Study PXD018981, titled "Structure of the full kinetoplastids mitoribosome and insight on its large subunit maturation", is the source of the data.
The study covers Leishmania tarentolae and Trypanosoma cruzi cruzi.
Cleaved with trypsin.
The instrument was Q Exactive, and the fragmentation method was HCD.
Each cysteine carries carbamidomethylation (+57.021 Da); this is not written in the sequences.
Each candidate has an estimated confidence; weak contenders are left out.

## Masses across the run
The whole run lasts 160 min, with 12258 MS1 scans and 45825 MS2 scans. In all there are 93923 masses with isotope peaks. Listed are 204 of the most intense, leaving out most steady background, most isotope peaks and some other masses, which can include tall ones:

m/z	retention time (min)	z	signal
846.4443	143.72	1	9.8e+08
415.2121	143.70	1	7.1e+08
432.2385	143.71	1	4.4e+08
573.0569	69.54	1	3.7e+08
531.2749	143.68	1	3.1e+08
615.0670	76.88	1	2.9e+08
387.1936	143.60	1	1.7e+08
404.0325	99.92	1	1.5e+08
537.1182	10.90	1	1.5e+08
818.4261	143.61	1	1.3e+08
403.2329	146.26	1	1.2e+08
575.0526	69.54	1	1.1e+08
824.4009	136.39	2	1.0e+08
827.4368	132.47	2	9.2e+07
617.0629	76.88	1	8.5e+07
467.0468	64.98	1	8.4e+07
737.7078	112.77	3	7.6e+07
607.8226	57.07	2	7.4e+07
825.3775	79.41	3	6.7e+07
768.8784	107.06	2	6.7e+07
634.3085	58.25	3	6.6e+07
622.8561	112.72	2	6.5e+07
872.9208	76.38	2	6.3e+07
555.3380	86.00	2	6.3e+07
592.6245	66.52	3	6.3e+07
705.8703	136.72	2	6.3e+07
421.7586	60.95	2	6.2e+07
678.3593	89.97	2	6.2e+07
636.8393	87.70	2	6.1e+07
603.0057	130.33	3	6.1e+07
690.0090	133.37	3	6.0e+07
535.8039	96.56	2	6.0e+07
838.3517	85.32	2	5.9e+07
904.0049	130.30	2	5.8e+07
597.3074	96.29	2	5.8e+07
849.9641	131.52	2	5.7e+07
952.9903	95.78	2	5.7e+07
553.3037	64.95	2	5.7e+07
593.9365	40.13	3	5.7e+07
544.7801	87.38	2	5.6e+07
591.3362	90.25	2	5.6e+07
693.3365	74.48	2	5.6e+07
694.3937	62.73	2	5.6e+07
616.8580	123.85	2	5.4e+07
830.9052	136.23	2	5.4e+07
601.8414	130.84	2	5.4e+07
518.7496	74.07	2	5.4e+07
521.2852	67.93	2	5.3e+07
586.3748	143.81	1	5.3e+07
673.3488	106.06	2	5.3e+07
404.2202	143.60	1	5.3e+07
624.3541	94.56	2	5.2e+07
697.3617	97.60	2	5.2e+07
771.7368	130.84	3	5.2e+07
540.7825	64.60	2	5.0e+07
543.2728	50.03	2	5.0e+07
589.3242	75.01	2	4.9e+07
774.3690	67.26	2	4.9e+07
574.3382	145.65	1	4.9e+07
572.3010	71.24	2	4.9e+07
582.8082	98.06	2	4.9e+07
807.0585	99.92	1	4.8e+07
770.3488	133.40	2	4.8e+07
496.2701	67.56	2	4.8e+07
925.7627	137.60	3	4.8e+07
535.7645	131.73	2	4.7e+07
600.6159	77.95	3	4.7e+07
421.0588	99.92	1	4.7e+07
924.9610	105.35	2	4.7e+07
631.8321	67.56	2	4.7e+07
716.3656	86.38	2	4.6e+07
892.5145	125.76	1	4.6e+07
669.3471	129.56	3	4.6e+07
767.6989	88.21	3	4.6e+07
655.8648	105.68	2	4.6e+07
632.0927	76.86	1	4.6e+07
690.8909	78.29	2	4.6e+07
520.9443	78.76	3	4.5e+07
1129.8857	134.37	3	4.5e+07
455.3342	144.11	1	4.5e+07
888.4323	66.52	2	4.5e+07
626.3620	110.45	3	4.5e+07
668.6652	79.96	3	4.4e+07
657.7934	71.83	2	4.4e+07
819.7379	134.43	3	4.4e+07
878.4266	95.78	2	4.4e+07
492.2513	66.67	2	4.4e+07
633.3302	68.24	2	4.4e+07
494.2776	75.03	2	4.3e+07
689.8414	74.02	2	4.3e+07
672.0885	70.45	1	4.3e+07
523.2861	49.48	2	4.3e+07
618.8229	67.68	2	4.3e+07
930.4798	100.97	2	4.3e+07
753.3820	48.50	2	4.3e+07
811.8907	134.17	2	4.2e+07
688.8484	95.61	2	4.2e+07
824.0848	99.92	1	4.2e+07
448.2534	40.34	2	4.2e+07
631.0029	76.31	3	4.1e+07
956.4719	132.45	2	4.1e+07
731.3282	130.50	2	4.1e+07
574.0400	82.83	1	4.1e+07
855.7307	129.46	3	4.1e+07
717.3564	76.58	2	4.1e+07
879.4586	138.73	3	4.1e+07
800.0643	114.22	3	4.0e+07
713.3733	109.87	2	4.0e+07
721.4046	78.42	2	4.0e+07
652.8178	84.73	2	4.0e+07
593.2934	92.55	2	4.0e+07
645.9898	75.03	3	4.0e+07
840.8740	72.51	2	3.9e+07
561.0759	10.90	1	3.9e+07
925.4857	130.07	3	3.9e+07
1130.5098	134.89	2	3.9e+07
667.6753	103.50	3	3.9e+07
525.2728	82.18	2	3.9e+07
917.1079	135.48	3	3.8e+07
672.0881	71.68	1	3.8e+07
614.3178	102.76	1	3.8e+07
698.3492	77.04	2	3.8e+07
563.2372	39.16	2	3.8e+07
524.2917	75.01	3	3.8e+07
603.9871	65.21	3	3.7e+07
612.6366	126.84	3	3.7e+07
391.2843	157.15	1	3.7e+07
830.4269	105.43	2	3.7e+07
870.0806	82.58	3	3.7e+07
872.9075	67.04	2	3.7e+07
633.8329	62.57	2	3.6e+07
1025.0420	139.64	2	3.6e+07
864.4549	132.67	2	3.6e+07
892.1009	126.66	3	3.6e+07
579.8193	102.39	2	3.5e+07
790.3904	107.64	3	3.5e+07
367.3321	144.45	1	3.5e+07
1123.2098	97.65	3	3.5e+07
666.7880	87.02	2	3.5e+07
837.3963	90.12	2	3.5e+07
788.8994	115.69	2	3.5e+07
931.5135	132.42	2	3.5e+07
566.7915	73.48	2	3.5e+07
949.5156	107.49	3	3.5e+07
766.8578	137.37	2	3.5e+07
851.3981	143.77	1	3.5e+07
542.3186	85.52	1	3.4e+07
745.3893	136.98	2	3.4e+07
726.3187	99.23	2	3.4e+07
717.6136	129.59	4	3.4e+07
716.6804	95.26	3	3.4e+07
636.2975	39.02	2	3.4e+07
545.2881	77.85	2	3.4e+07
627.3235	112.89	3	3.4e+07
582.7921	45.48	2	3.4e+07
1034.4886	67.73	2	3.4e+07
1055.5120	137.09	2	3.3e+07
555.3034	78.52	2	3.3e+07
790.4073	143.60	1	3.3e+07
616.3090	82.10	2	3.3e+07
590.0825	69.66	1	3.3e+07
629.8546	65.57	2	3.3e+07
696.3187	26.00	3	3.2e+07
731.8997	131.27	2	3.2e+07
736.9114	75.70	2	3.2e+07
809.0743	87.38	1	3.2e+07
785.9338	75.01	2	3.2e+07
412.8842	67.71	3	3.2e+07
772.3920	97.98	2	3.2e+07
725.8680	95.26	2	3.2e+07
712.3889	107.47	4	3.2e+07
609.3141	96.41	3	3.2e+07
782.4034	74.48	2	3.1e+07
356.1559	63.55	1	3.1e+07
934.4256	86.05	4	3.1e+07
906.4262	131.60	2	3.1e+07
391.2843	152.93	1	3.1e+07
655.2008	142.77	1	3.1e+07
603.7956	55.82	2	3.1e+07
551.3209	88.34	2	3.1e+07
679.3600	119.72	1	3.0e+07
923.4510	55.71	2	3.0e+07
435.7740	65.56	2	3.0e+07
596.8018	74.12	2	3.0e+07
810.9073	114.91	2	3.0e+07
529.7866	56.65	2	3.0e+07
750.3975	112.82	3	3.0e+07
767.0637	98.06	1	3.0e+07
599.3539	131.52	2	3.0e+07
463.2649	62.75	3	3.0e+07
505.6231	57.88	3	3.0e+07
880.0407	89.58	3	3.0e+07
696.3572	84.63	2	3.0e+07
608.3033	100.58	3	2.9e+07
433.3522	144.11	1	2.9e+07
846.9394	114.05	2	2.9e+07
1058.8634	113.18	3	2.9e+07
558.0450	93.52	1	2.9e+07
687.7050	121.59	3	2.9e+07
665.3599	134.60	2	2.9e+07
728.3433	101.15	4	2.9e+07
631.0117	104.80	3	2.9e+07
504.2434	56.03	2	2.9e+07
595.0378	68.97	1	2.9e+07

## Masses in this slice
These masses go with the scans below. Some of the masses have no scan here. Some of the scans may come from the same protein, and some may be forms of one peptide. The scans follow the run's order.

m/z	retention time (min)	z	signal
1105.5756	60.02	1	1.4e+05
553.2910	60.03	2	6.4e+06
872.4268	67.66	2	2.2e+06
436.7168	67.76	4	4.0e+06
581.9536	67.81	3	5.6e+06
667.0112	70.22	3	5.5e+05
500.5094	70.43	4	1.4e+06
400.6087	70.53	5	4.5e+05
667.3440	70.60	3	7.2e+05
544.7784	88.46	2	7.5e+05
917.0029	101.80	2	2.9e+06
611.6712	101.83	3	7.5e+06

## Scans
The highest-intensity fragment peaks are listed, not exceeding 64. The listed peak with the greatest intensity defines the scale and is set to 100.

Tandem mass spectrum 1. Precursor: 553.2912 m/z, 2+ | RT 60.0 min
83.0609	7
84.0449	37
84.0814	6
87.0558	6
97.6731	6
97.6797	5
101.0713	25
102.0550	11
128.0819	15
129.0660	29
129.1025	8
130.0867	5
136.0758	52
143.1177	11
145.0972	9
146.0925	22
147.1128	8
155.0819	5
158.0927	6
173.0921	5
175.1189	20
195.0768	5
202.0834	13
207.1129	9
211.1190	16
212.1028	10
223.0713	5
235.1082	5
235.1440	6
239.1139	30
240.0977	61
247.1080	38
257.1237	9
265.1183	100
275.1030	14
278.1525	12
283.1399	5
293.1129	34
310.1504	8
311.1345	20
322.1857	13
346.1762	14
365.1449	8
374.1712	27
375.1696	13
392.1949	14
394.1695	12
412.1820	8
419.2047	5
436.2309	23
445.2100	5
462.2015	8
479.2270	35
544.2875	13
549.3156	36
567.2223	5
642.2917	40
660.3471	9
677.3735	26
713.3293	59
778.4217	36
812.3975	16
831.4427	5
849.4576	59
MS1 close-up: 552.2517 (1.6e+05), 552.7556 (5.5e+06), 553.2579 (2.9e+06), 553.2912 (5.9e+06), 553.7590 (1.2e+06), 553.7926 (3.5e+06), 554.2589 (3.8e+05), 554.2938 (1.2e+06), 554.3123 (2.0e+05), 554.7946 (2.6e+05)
Possible sequences:
1. QQATQLNFR (very strong)
Labelled peaks: 175.12: y1, 322.19: y2, 436.23: y3, 549.32: y4, 677.37: y5, 778.42: y6, 849.46: y7, 257.12: b2, 158.09: y1-NH3, 419.20: y3-NH3, 660.35: y5-NH3, 831.44: y7-H2O, 239.11: b2-H2O, 240.10: b2-NH3, 310.15: b3-H2O, 311.13: b3-NH3, 412.18: b4-NH3, 101.07: a1, 544.29: precursor-H2O++, 84.04: imm(Q-NH3), 87.06: imm(N)
Looks chimeric with: EYVAYSNMK, charge 2, m/z 552.76; its peaks: 147.11: y1, 278.15: y2, 293.11: b2, 392.19: y3, 479.23: y4, 642.29: y5, 713.33: y6, 812.40: y7

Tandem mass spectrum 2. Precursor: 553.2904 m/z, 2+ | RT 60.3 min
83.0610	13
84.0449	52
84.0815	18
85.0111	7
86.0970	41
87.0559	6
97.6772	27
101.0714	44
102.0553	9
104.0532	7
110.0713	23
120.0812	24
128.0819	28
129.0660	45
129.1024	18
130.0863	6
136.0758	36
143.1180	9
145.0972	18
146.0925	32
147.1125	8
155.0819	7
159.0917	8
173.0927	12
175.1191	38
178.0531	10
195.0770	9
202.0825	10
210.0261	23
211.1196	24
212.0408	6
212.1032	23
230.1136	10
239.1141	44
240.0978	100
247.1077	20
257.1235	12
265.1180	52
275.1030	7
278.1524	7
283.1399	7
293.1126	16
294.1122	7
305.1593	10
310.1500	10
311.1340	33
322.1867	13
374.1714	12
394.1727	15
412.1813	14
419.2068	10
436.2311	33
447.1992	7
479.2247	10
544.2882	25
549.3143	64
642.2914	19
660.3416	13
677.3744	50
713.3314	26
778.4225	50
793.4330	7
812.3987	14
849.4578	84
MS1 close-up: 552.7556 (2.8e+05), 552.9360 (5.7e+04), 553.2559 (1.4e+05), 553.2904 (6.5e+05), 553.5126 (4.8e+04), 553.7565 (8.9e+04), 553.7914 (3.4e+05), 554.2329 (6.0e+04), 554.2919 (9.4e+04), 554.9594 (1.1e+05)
Same precursor as scan 1 and at about the same time. Shared peaks include that scan's b2, y1, y2, y3, y4, y5, y6 and y7.
Possible sequences:
1. QQATQLNFR (very strong)
Labelled peaks: 175.12: y1, 322.19: y2, 436.23: y3, 549.31: y4, 677.37: y5, 778.42: y6, 849.46: y7, 257.12: b2, 305.16: y2-NH3, 419.21: y3-NH3, 660.34: y5-NH3, 239.11: b2-H2O, 240.10: b2-NH3, 310.15: b3-H2O, 311.13: b3-NH3, 412.18: b4-NH3, 101.07: a1, 544.29: precursor-H2O++, 145.10: int(AT-CO), 155.08: int(AT-H2O), 173.09: int(AT), 212.10: int(TQ-H2O), 230.11: int(TQ), 84.04: imm(Q-NH3), 86.10: imm(L/I), 87.06: imm(N), 120.08: imm(F)
Looks chimeric with: EYVAYSNMK, charge 2, m/z 552.76; its peaks: 147.11: y1, 278.15: y2, 293.11: b2, 479.22: y4, 642.29: y5, 713.33: y6, 812.40: y7

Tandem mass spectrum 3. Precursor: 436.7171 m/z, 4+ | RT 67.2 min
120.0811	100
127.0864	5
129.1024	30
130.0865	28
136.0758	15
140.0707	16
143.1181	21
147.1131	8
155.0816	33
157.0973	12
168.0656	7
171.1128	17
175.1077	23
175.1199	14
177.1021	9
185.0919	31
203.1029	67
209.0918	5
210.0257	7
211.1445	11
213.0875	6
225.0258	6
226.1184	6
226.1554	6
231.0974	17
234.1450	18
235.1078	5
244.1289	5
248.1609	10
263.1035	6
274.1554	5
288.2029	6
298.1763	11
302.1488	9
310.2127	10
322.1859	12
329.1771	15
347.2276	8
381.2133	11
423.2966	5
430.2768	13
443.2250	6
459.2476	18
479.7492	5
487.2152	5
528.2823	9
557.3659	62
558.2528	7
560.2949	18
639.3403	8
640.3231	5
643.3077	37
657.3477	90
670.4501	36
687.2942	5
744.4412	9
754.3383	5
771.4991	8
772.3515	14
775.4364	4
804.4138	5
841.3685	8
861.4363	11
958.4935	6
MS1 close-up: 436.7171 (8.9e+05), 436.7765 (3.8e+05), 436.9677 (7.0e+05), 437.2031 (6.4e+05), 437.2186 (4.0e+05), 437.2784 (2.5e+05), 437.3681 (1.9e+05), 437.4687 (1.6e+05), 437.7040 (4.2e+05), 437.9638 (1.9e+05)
Possible sequences:
1. VADKQDEPGFPTHFR (very strong)
Labelled peaks: 175.12: y1, 322.19: y2, 459.25: y3, 560.29: y4, 657.35: y5, 329.18: y5++, 804.41: y6, 861.44: y7, 958.49: y8, 479.75: y8++, 171.11: b2, 643.31: b12++, 639.34: y5-H2O, 640.32: y5-NH3, 143.12: a2, 302.15: int(PGF), 443.23: int(ADKQ), 487.22: int(DKQD), 120.08: imm(F)
Looks chimeric with: TTLPLVTK, charge 2, m/z 436.78; its peaks: 147.11: y1, 203.10: b2, 248.16: y2, 347.23: y3, 557.37: y5, 670.45: y6, 771.50: y7

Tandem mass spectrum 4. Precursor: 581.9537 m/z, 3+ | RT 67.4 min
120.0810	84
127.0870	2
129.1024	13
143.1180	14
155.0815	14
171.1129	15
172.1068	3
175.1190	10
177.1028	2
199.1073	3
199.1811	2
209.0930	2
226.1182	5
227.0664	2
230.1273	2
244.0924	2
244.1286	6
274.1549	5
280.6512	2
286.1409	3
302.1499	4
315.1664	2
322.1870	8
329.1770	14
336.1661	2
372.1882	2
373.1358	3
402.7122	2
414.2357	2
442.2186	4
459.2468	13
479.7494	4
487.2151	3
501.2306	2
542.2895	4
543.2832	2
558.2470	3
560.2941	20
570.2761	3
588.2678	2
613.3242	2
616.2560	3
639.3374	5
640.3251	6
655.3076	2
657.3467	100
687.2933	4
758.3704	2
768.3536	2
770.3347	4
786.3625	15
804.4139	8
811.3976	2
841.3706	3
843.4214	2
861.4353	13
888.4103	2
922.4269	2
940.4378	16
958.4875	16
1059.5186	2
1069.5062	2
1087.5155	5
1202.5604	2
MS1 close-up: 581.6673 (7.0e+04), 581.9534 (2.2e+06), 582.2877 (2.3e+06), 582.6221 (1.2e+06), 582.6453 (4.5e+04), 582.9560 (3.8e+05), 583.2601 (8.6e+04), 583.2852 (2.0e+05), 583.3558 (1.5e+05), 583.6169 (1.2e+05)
Same neutral mass as scan 3, at another charge and at about the same time. Recurring here: that scan's y3, y4, y5, y5++, y6, y7, y8 and y8++.
Possible sequences:
1. VADKQDEPGFPTHFR (very strong)
Labelled peaks: 175.12: y1, 322.19: y2, 459.25: y3, 230.13: y3++, 560.29: y4, 280.65: y4++, 657.35: y5, 329.18: y5++, 804.41: y6, 402.71: y6++, 861.44: y7, 958.49: y8, 479.75: y8++, 1202.56: y10, 171.11: b2, 286.14: b3, 414.24: b4, 542.29: b5, 786.36: b7, 940.44: b9, 1087.52: b10, 639.34: y5-H2O, 640.33: y5-NH3, 843.42: y7-H2O, 199.11: b4-NH3++, 768.35: b7-H2O, 922.43: b9-H2O, 1069.51: b10-H2O, 143.12: a2, 758.37: a7, 1059.52: a10, 127.09: int(PG-CO), 155.08: int(PG), 244.09: int(QD), 244.13: int(DK), 302.15: int(PGF), 315.17: int(ADK), 336.17: int(PTH), 372.19: int(DKQ), 373.14: int(QDE), 487.22: int(DKQD), 501.23: int(KQDE), 120.08: imm(F)

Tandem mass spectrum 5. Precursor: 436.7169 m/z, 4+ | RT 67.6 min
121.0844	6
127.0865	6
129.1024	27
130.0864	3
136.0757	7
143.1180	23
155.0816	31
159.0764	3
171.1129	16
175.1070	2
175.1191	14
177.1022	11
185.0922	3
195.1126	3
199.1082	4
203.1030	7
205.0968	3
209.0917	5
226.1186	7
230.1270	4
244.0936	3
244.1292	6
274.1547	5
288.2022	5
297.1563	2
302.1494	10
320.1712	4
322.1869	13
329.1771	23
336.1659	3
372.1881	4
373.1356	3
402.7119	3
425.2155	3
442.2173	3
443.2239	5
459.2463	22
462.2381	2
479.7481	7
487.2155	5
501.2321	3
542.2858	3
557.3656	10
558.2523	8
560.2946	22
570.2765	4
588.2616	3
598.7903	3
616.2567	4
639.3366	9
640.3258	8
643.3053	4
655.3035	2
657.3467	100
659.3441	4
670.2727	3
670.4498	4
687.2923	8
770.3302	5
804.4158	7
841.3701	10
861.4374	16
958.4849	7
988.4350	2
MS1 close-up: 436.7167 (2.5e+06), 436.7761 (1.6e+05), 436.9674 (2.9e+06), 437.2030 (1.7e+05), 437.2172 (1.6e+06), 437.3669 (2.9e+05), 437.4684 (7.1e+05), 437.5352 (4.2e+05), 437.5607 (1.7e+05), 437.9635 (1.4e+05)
The same neutral mass as scan 4, in a different charge state and at about the same time. Recurring here: that scan's y4, y5, y5++, y6, y6++, y7, y8 and y8++.
Possible sequences:
1. VADKQDEPGFPTHFR (very strong)
Labelled peaks: 175.12: y1, 322.19: y2, 459.25: y3, 230.13: y3++, 560.29: y4, 657.35: y5, 329.18: y5++, 804.42: y6, 402.71: y6++, 861.44: y7, 958.48: y8, 479.75: y8++, 320.17: y8+++, 171.11: b2, 643.31: b12++, 542.29: y4-H2O, 639.34: y5-H2O, 640.33: y5-NH3, 199.11: b4-NH3++, 143.12: a2, 127.09: int(PG-CO), 155.08: int(PG), 177.10: int(GF-CO), 205.10: int(GF), 244.09: int(QD), 244.13: int(DK), 302.15: int(PGF), 336.17: int(PTH), 372.19: int(DKQ), 373.14: int(QDE), 443.22: int(ADKQ), 487.22: int(DKQD), 501.23: int(KQDE)

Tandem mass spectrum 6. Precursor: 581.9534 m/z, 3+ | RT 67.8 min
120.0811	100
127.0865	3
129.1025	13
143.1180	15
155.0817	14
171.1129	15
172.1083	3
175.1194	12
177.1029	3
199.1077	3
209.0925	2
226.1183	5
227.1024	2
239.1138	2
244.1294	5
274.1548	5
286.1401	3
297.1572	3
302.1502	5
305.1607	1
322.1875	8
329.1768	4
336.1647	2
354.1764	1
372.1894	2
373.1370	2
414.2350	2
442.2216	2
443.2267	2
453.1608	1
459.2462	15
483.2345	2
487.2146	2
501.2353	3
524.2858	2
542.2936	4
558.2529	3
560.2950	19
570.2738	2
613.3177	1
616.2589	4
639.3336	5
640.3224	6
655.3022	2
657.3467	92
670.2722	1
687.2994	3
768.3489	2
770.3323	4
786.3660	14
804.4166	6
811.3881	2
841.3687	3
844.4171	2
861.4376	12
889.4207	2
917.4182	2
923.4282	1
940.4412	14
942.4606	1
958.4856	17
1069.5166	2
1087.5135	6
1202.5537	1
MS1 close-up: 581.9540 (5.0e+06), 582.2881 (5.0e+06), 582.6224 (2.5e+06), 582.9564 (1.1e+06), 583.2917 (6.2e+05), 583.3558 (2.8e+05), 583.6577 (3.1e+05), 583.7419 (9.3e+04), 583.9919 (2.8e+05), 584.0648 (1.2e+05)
Same neutral mass as scan 5, in a different charge state and at about the same time. Shared peaks include that scan's y2, y3, y4, y5, y5++, y6, y7 and y8.
Possible sequences:
1. VADKQDEPGFPTHFR (very strong)
Labelled peaks: 175.12: y1, 322.19: y2, 459.25: y3, 560.30: y4, 657.35: y5, 329.18: y5++, 804.42: y6, 861.44: y7, 958.49: y8, 1202.55: y10, 171.11: b2, 286.14: b3, 414.24: b4, 542.29: b5, 786.37: b7, 940.44: b9, 1087.51: b10, 305.16: y2-NH3, 442.22: y3-NH3, 639.33: y5-H2O, 640.32: y5-NH3, 844.42: y7-NH3, 1069.52: y9-H2O, 199.11: b4-NH3++, 524.29: b5-H2O, 768.35: b7-H2O, 143.12: a2, 127.09: int(PG-CO), 155.08: int(PG), 209.09: int(EP-H2O), 227.10: int(EP), 239.11: int(TH), 244.13: int(DK), 302.15: int(PGF), 336.16: int(PTH), 372.19: int(DKQ), 373.14: int(QDE), 443.23: int(ADKQ), 483.23: int(FPTH), 487.21: int(DKQD), 120.08: imm(F)

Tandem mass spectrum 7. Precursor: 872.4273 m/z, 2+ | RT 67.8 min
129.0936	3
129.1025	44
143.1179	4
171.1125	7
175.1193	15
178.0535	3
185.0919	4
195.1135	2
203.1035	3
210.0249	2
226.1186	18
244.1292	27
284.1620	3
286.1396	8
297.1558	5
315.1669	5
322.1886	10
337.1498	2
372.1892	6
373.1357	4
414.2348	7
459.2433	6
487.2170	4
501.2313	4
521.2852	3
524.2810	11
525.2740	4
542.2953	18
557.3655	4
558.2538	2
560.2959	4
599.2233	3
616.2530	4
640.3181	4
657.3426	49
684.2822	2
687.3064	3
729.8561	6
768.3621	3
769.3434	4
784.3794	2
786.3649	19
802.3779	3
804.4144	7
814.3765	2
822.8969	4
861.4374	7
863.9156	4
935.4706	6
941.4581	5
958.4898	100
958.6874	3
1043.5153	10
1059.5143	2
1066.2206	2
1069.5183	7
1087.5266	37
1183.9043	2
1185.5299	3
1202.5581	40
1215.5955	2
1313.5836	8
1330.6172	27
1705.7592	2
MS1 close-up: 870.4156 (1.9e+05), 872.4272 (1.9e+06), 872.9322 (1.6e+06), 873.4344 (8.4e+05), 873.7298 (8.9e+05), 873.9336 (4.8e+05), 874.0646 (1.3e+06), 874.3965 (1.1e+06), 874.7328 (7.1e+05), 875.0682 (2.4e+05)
The same neutral mass as scan 3, in a different charge state. Shared peaks include that scan's y1, y2, y3, y4, y5, y6, y7 and y8.
Possible sequences:
1. VADKQDEPGFPTHFR (very strong)
Labelled peaks: 175.12: y1, 322.19: y2, 459.24: y3, 560.30: y4, 657.34: y5, 804.41: y6, 861.44: y7, 958.49: y8, 1202.56: y10, 1330.62: y11, 729.86: y12++, 822.90: y14++, 171.11: b2, 286.14: b3, 414.23: b4, 542.30: b5, 786.36: b7, 640.32: y5-NH3, 941.46: y8-NH3, 1069.52: y9-H2O, 1185.53: y10-NH3, 1313.58: y11-NH3, 814.38: y14-NH3++, 524.28: b5-H2O, 525.27: b5-NH3, 768.36: b7-H2O, 769.34: b7-NH3, 143.12: a2, 863.92: precursor-NH3++, 244.13: int(DK), 315.17: int(ADK), 372.19: int(DKQ), 373.14: int(QDE), 487.22: int(DKQD), 501.23: int(KQDE)

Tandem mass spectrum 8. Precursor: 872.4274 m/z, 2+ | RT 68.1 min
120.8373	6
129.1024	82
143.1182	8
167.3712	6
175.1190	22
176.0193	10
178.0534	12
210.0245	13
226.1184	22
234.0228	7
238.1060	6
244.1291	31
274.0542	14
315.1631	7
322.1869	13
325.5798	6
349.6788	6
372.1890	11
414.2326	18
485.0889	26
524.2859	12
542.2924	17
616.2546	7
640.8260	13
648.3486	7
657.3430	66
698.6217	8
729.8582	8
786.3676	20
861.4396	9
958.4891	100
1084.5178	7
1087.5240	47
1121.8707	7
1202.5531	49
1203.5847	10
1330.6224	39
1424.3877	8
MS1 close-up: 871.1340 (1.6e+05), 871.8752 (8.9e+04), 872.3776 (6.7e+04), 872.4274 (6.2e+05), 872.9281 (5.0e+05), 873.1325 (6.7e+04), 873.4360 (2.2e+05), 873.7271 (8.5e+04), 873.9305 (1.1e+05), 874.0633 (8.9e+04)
Same precursor as scan 7 and at about the same time. Recurring here: that scan's y1, y2, y5, y7, y8, y10, y11 and y12++.
Possible sequences:
1. VADKQDEPGFPTHFR (very strong)
Labelled peaks: 175.12: y1, 322.19: y2, 657.34: y5, 861.44: y7, 958.49: y8, 1202.55: y10, 1330.62: y11, 729.86: y12++, 414.23: b4, 542.29: b5, 786.37: b7, 1087.52: b10, 524.29: b5-H2O, 143.12: a2, 244.13: int(DK), 315.16: int(ADK), 372.19: int(DKQ)

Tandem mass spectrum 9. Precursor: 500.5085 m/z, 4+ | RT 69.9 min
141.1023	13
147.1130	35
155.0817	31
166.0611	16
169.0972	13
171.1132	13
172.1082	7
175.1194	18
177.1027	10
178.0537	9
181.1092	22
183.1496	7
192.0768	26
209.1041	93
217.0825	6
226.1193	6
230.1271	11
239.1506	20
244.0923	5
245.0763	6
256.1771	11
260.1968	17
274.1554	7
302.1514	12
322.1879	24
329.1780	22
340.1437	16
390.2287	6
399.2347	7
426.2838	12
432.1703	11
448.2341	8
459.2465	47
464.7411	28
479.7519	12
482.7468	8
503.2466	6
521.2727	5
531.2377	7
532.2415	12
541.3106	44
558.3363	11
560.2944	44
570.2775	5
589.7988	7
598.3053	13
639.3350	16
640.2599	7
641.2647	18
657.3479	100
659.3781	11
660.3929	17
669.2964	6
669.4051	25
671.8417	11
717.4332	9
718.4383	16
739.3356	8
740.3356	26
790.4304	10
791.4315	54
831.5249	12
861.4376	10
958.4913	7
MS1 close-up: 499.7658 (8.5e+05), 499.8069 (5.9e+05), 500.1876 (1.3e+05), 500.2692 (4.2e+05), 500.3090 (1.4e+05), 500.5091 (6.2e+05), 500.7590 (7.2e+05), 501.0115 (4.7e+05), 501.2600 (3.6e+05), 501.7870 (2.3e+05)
Compared with scan 8, the neutral mass is about 255.16 Da heavier. Recurring here: that scan's y1, y2, y5, y7 and y8. Shifted by that mass: scan 8's b4 to 669.41 (b6 here).
Possible sequences:
1. VRVADKQDEPGFPTHFR (very strong)
Labelled peaks: 175.12: y1, 322.19: y2, 459.25: y3, 230.13: y3++, 560.29: y4, 657.35: y5, 329.18: y5++, 861.44: y7, 958.49: y8, 479.75: y8++, 256.18: b2, 426.28: b4, 541.31: b5, 669.41: b6, 399.23: b7++, 521.27: b9++, 598.31: b11++, 671.84: b12++, 448.23: b12+++, 639.34: y5-H2O, 239.15: b2-NH3, 390.23: b7-H2O++, 589.80: b11-NH3++, 155.08: int(PG), 171.11: int(VA), 217.08: int(DE-CO), 244.09: int(QD), 245.08: int(DE), 302.15: int(PGF)

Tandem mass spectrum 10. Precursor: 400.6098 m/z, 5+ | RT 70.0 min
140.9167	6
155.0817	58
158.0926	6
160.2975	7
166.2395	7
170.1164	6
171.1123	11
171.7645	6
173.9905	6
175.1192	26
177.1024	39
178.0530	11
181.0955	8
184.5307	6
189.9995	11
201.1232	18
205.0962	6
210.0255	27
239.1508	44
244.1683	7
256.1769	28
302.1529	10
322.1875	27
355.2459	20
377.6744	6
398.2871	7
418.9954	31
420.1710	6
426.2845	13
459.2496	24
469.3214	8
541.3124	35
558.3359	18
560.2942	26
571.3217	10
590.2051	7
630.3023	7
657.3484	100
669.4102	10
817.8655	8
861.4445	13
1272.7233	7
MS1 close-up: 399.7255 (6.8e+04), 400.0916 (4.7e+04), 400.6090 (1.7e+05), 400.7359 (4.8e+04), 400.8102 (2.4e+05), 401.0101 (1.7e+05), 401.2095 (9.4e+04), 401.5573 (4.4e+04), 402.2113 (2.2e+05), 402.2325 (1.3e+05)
Same neutral mass as scan 9, in a different charge state and at about the same time. Shared peaks include scan 9's b5, b6, y1, y2, y3, y4, y5 and y7.
Possible sequences:
1. VRVADKQDEPGFPTHFR (very strong)
Labelled peaks: 175.12: y1, 322.19: y2, 459.25: y3, 560.29: y4, 657.35: y5, 861.44: y7, 256.18: b2, 355.25: b3, 426.28: b4, 541.31: b5, 669.41: b6, 158.09: y1-NH3, 239.15: b2-NH3, 398.29: a4, 155.08: int(PG), 171.11: int(VA), 177.10: int(GF-CO), 205.10: int(GF), 302.15: int(PGF)

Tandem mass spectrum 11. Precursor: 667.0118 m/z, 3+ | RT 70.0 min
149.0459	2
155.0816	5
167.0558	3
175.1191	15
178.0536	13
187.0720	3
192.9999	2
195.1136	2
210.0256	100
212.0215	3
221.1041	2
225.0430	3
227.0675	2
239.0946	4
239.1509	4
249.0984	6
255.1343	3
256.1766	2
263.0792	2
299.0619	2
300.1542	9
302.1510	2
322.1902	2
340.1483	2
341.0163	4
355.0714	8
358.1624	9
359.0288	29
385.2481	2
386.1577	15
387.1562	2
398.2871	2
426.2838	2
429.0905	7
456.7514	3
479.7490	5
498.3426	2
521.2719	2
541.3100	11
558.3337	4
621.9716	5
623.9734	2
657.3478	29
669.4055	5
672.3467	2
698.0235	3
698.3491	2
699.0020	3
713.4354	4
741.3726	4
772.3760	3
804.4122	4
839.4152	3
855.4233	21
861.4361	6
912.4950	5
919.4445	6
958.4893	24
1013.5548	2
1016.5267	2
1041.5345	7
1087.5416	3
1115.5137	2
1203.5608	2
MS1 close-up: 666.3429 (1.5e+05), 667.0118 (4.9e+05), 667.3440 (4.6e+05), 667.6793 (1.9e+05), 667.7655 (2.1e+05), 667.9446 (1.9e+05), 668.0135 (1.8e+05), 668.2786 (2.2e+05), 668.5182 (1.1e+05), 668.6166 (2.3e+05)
The same neutral mass as scan 10, at another charge and at about the same time. Shared peaks include scan 10's b2, b4, b5, b6, y1, y2, y5 and y7.
Possible sequences:
1. VRVADKQDEPGFPTHFR (very strong)
Labelled peaks: 175.12: y1, 322.19: y2, 657.35: y5, 804.41: y6, 861.44: y7, 958.49: y8, 479.75: y8++, 1087.54: y9, 256.18: b2, 426.28: b4, 541.31: b5, 669.41: b6, 912.50: b8, 456.75: b8++, 1041.53: b9, 521.27: b9++, 839.42: b15++, 239.15: b2-NH3, 398.29: a4, 302.15: int(PGF)

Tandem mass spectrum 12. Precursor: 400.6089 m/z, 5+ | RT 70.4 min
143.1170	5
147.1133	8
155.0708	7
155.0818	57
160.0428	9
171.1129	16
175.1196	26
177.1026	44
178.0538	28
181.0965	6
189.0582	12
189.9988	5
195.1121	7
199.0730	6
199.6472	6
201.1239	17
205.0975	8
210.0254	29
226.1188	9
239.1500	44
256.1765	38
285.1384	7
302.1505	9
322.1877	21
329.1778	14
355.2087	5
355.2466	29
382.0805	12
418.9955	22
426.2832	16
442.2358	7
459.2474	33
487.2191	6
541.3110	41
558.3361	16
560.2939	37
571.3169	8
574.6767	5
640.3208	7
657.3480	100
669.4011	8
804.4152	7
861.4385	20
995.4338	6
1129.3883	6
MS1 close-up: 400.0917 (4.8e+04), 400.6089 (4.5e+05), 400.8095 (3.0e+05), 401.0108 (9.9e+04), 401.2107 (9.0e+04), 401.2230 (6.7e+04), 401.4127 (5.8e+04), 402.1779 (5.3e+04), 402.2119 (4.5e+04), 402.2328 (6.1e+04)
The same neutral mass as scan 9, in a different charge state and at about the same time. The peaks in common include scan 9's b6, y1, y2, y3, y4, y5, y5++ and y7.
Possible sequences:
1. VRVADKQDEPGFPTHFR (very strong)
Labelled peaks: 175.12: y1, 322.19: y2, 459.25: y3, 560.29: y4, 657.35: y5, 329.18: y5++, 804.42: y6, 861.44: y7, 256.18: b2, 355.25: b3, 426.28: b4, 541.31: b5, 669.40: b6, 640.32: y5-NH3, 239.15: b2-NH3, 143.12: int(VA-CO), 155.08: int(PG), 171.11: int(VA), 177.10: int(GF-CO), 205.10: int(GF), 302.15: int(PGF), 487.22: int(DKQD)

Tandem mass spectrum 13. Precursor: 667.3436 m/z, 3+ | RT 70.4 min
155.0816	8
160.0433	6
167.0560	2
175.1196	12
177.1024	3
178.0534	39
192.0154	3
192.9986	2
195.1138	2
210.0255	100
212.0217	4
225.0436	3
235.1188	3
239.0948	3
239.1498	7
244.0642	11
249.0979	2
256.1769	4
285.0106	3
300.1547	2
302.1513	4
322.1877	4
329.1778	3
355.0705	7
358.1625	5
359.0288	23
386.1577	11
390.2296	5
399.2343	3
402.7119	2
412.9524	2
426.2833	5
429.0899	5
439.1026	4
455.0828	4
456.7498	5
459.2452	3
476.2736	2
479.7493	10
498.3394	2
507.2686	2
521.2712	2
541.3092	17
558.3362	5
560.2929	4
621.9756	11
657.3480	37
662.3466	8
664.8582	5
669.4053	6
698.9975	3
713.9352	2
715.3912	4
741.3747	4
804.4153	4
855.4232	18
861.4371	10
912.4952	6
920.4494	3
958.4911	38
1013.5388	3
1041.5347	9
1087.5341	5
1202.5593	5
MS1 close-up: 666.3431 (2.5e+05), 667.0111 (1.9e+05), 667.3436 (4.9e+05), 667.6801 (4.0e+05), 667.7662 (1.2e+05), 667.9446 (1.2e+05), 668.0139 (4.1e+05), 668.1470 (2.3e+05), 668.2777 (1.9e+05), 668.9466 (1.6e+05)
Possible sequences:
1. VRVADKQDEPGFPTHFR via the M+1 peak (very strong)
Labelled peaks: 175.12: y1, 322.19: y2, 459.25: y3, 560.29: y4, 657.35: y5, 329.18: y5++, 804.42: y6, 402.71: y6++, 861.44: y7, 958.49: y8, 479.75: y8++, 1087.53: y9, 1202.56: y10, 256.18: b2, 426.28: b4, 541.31: b5, 669.41: b6, 399.23: b7++, 912.50: b8, 456.75: b8++, 1041.53: b9, 521.27: b9++, 239.15: b2-NH3, 390.23: b7-H2O++, 1013.54: a9, 302.15: int(PGF)

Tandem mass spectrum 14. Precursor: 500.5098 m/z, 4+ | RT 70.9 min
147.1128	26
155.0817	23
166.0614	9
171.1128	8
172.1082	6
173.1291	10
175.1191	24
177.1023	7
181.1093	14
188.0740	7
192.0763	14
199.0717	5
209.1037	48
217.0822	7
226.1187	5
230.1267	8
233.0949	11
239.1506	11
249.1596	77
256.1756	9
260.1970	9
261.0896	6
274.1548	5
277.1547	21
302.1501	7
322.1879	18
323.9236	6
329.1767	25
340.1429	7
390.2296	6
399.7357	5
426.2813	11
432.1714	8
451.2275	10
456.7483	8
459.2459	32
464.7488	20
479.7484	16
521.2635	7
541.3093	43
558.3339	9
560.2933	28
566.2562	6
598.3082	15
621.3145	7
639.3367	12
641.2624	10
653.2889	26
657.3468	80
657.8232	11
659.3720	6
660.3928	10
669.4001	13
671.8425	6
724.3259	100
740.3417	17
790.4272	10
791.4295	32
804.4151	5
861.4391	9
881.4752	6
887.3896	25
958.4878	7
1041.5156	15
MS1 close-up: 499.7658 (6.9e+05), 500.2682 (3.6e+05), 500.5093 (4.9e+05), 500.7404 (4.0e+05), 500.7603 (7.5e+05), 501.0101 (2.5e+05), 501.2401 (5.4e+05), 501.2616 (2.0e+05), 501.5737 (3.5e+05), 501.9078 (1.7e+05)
Same neutral mass as scan 12, at another charge. Shared peaks include scan 12's y1, y2, y3, y4, y5, y5++, y6 and y7.
Possible sequences:
1. VRVADKQDEPGFPTHFR (very strong)
Labelled peaks: 175.12: y1, 322.19: y2, 459.25: y3, 230.13: y3++, 560.29: y4, 657.35: y5, 329.18: y5++, 804.42: y6, 861.44: y7, 958.49: y8, 479.75: y8++, 256.18: b2, 426.28: b4, 541.31: b5, 669.40: b6, 456.75: b8++, 598.31: b11++, 671.84: b12++, 639.34: y5-H2O, 239.15: b2-NH3, 390.23: b7-H2O++, 302.15: int(PGF)

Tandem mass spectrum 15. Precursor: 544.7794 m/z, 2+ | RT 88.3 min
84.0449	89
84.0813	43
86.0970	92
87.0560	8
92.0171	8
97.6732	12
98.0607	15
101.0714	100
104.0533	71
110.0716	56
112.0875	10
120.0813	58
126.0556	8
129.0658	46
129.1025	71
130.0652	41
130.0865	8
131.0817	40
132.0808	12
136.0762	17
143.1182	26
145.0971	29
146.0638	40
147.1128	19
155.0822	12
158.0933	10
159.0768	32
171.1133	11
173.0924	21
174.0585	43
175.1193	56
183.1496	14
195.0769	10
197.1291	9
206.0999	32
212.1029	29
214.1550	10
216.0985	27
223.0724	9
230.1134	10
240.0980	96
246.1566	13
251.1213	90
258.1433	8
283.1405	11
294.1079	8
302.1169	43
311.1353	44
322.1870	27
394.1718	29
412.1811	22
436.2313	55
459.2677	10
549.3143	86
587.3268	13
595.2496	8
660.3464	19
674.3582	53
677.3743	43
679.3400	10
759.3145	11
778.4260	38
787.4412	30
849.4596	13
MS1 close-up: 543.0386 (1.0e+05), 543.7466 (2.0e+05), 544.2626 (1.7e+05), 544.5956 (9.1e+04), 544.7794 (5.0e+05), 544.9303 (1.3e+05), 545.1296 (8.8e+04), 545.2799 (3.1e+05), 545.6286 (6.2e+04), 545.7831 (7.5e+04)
Against scan 2, this peptide measures about 17.02 Da lighter. Recurring here: that scan's y1, y2, y3, y4, y5, y6 and y7. Shifted by that mass: that scan's b2 to 240.10.
Possible sequences:
1. (pyro)-QQATQLNFR (very strong)
Labelled peaks: 175.12: y1, 322.19: y2, 436.23: y3, 549.31: y4, 677.37: y5, 778.43: y6, 849.46: y7, 240.10: b2, 311.14: b3, 412.18: b4, 158.09: y1-NH3, 660.35: y5-NH3, 223.07: b2-NH3, 294.11: b3-NH3, 394.17: b4-H2O, 84.04: a1, 212.10: a2, 283.14: a3, 145.10: int(AT-CO), 155.08: int(AT-H2O), 173.09: int(AT), 230.11: int(TQ), 86.10: imm(L/I), 87.06: imm(N), 101.07: imm(Q), 112.09: imm(R-NH3), 120.08: imm(F)

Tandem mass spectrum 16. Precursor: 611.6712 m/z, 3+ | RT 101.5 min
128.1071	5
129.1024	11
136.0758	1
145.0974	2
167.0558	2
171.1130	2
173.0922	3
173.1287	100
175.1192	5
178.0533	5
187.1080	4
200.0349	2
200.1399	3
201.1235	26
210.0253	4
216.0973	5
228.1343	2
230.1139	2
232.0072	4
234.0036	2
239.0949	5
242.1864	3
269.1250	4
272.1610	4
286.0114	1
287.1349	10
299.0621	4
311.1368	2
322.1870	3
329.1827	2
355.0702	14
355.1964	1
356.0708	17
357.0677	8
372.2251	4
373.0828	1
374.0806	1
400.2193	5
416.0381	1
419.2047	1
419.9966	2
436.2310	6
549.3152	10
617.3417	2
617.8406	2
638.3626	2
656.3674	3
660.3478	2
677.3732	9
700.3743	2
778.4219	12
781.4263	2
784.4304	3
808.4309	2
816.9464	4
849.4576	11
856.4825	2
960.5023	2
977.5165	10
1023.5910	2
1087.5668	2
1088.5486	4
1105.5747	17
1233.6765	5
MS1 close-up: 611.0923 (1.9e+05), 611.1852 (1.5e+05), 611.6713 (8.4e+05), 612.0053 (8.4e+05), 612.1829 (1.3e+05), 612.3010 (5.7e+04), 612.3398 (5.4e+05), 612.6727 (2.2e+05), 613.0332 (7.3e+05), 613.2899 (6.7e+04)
Relative to scan 1, the neutral mass is about 727.42 Da heavier. Recurring here: that scan's y1, y2, y3, y4, y5, y6 and y7.
Possible sequences:
1. SIATNLKQQATQLNFR (very strong)
Labelled peaks: 175.12: y1, 322.19: y2, 436.23: y3, 549.32: y4, 677.37: y5, 778.42: y6, 849.46: y7, 977.52: y8, 1105.57: y9, 1233.68: y10, 617.34: y10++, 781.43: y13++, 816.95: y14++, 201.12: b2, 272.16: b3, 856.48: b8, 419.20: y3-NH3, 660.35: y5-NH3, 1087.57: y9-H2O, 1088.55: y9-NH3, 808.43: y14-NH3++, 355.20: b4-H2O, 173.13: a2, 145.10: int(AT-CO), 173.09: int(AT), 200.14: int(NL-CO), 216.10: int(TN), 228.13: int(NL), 230.11: int(TQ), 242.19: int(LK), 269.13: int(ATN-H2O), 287.13: int(ATN), 329.18: int(TNL), 400.22: int(IATN), 617.84: y10++ isotope

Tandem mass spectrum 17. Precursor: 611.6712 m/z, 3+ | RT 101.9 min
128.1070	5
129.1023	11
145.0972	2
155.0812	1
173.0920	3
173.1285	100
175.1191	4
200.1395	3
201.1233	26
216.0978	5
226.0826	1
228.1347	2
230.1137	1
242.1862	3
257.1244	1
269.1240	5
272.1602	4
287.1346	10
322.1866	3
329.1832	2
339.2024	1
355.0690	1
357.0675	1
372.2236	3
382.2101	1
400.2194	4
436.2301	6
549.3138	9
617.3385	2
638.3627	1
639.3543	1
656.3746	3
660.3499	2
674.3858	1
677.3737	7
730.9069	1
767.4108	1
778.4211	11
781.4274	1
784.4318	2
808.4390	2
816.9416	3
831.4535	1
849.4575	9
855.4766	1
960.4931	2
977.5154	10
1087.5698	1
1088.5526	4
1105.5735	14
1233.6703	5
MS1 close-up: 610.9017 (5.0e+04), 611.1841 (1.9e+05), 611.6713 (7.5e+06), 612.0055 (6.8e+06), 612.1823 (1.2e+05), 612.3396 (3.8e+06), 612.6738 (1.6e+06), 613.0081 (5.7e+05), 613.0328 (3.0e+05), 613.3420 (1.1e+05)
Same precursor as scan 16 and at about the same time. Shared peaks include that scan's y6, y7, y8, y9, y10, y10++, y13++ and y14++.
Possible sequences:
1. SIATNLKQQATQLNFR (very strong)
Labelled peaks: 175.12: y1, 322.19: y2, 436.23: y3, 549.31: y4, 677.37: y5, 778.42: y6, 849.46: y7, 977.52: y8, 1105.57: y9, 1233.67: y10, 617.34: y10++, 730.91: y12++, 781.43: y13++, 816.94: y14++, 201.12: b2, 272.16: b3, 660.35: y5-NH3, 831.45: y7-H2O, 960.49: y8-NH3, 1087.57: y9-H2O, 1088.55: y9-NH3, 173.13: a2, 145.10: int(AT-CO), 155.08: int(AT-H2O), 173.09: int(AT), 200.14: int(NL-CO), 216.10: int(TN), 228.13: int(NL), 230.11: int(TQ), 242.19: int(LK), 257.12: int(QQ), 269.12: int(ATN-H2O), 287.13: int(ATN), 329.18: int(TNL), 400.22: int(IATN)

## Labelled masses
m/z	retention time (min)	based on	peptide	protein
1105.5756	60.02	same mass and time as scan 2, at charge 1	QQATQLNFR	Uncharacterized protein (A0A640KUV3)
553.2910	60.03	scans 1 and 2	QQATQLNFR	Uncharacterized protein (A0A640KUV3)
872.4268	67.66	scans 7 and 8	VADKQDEPGFPTHFR	Uncharacterized protein (A0A640KUV3)
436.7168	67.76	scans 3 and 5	VADKQDEPGFPTHFR	Uncharacterized protein (A0A640KUV3)
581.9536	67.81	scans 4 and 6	VADKQDEPGFPTHFR	Uncharacterized protein (A0A640KUV3)
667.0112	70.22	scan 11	VRVADKQDEPGFPTHFR	Uncharacterized protein (A0A640KUV3)
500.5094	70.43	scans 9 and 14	VRVADKQDEPGFPTHFR	Uncharacterized protein (A0A640KUV3)
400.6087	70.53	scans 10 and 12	VRVADKQDEPGFPTHFR	Uncharacterized protein (A0A640KUV3)
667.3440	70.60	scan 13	VRVADKQDEPGFPTHFR via the M+1 peak	Uncharacterized protein (A0A640KUV3)
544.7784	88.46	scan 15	(pyro)-QQATQLNFR	Uncharacterized protein (A0A640KUV3)
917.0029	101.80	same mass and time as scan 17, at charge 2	SIATNLKQQATQLNFR	Uncharacterized protein (A0A640KUV3)
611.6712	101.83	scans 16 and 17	SIATNLKQQATQLNFR	Uncharacterized protein (A0A640KUV3)

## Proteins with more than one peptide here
- Scans 1, 2, 3, 4, 5, 6, 7, 8, 9, 10, 11, 12, 13, 14, 15, 16 and 17: 4 peptides of Uncharacterized protein (LtaPh_3634700, A0A640KUV3). These scans cover residues 67-82 and 86-102 of its 102 residues.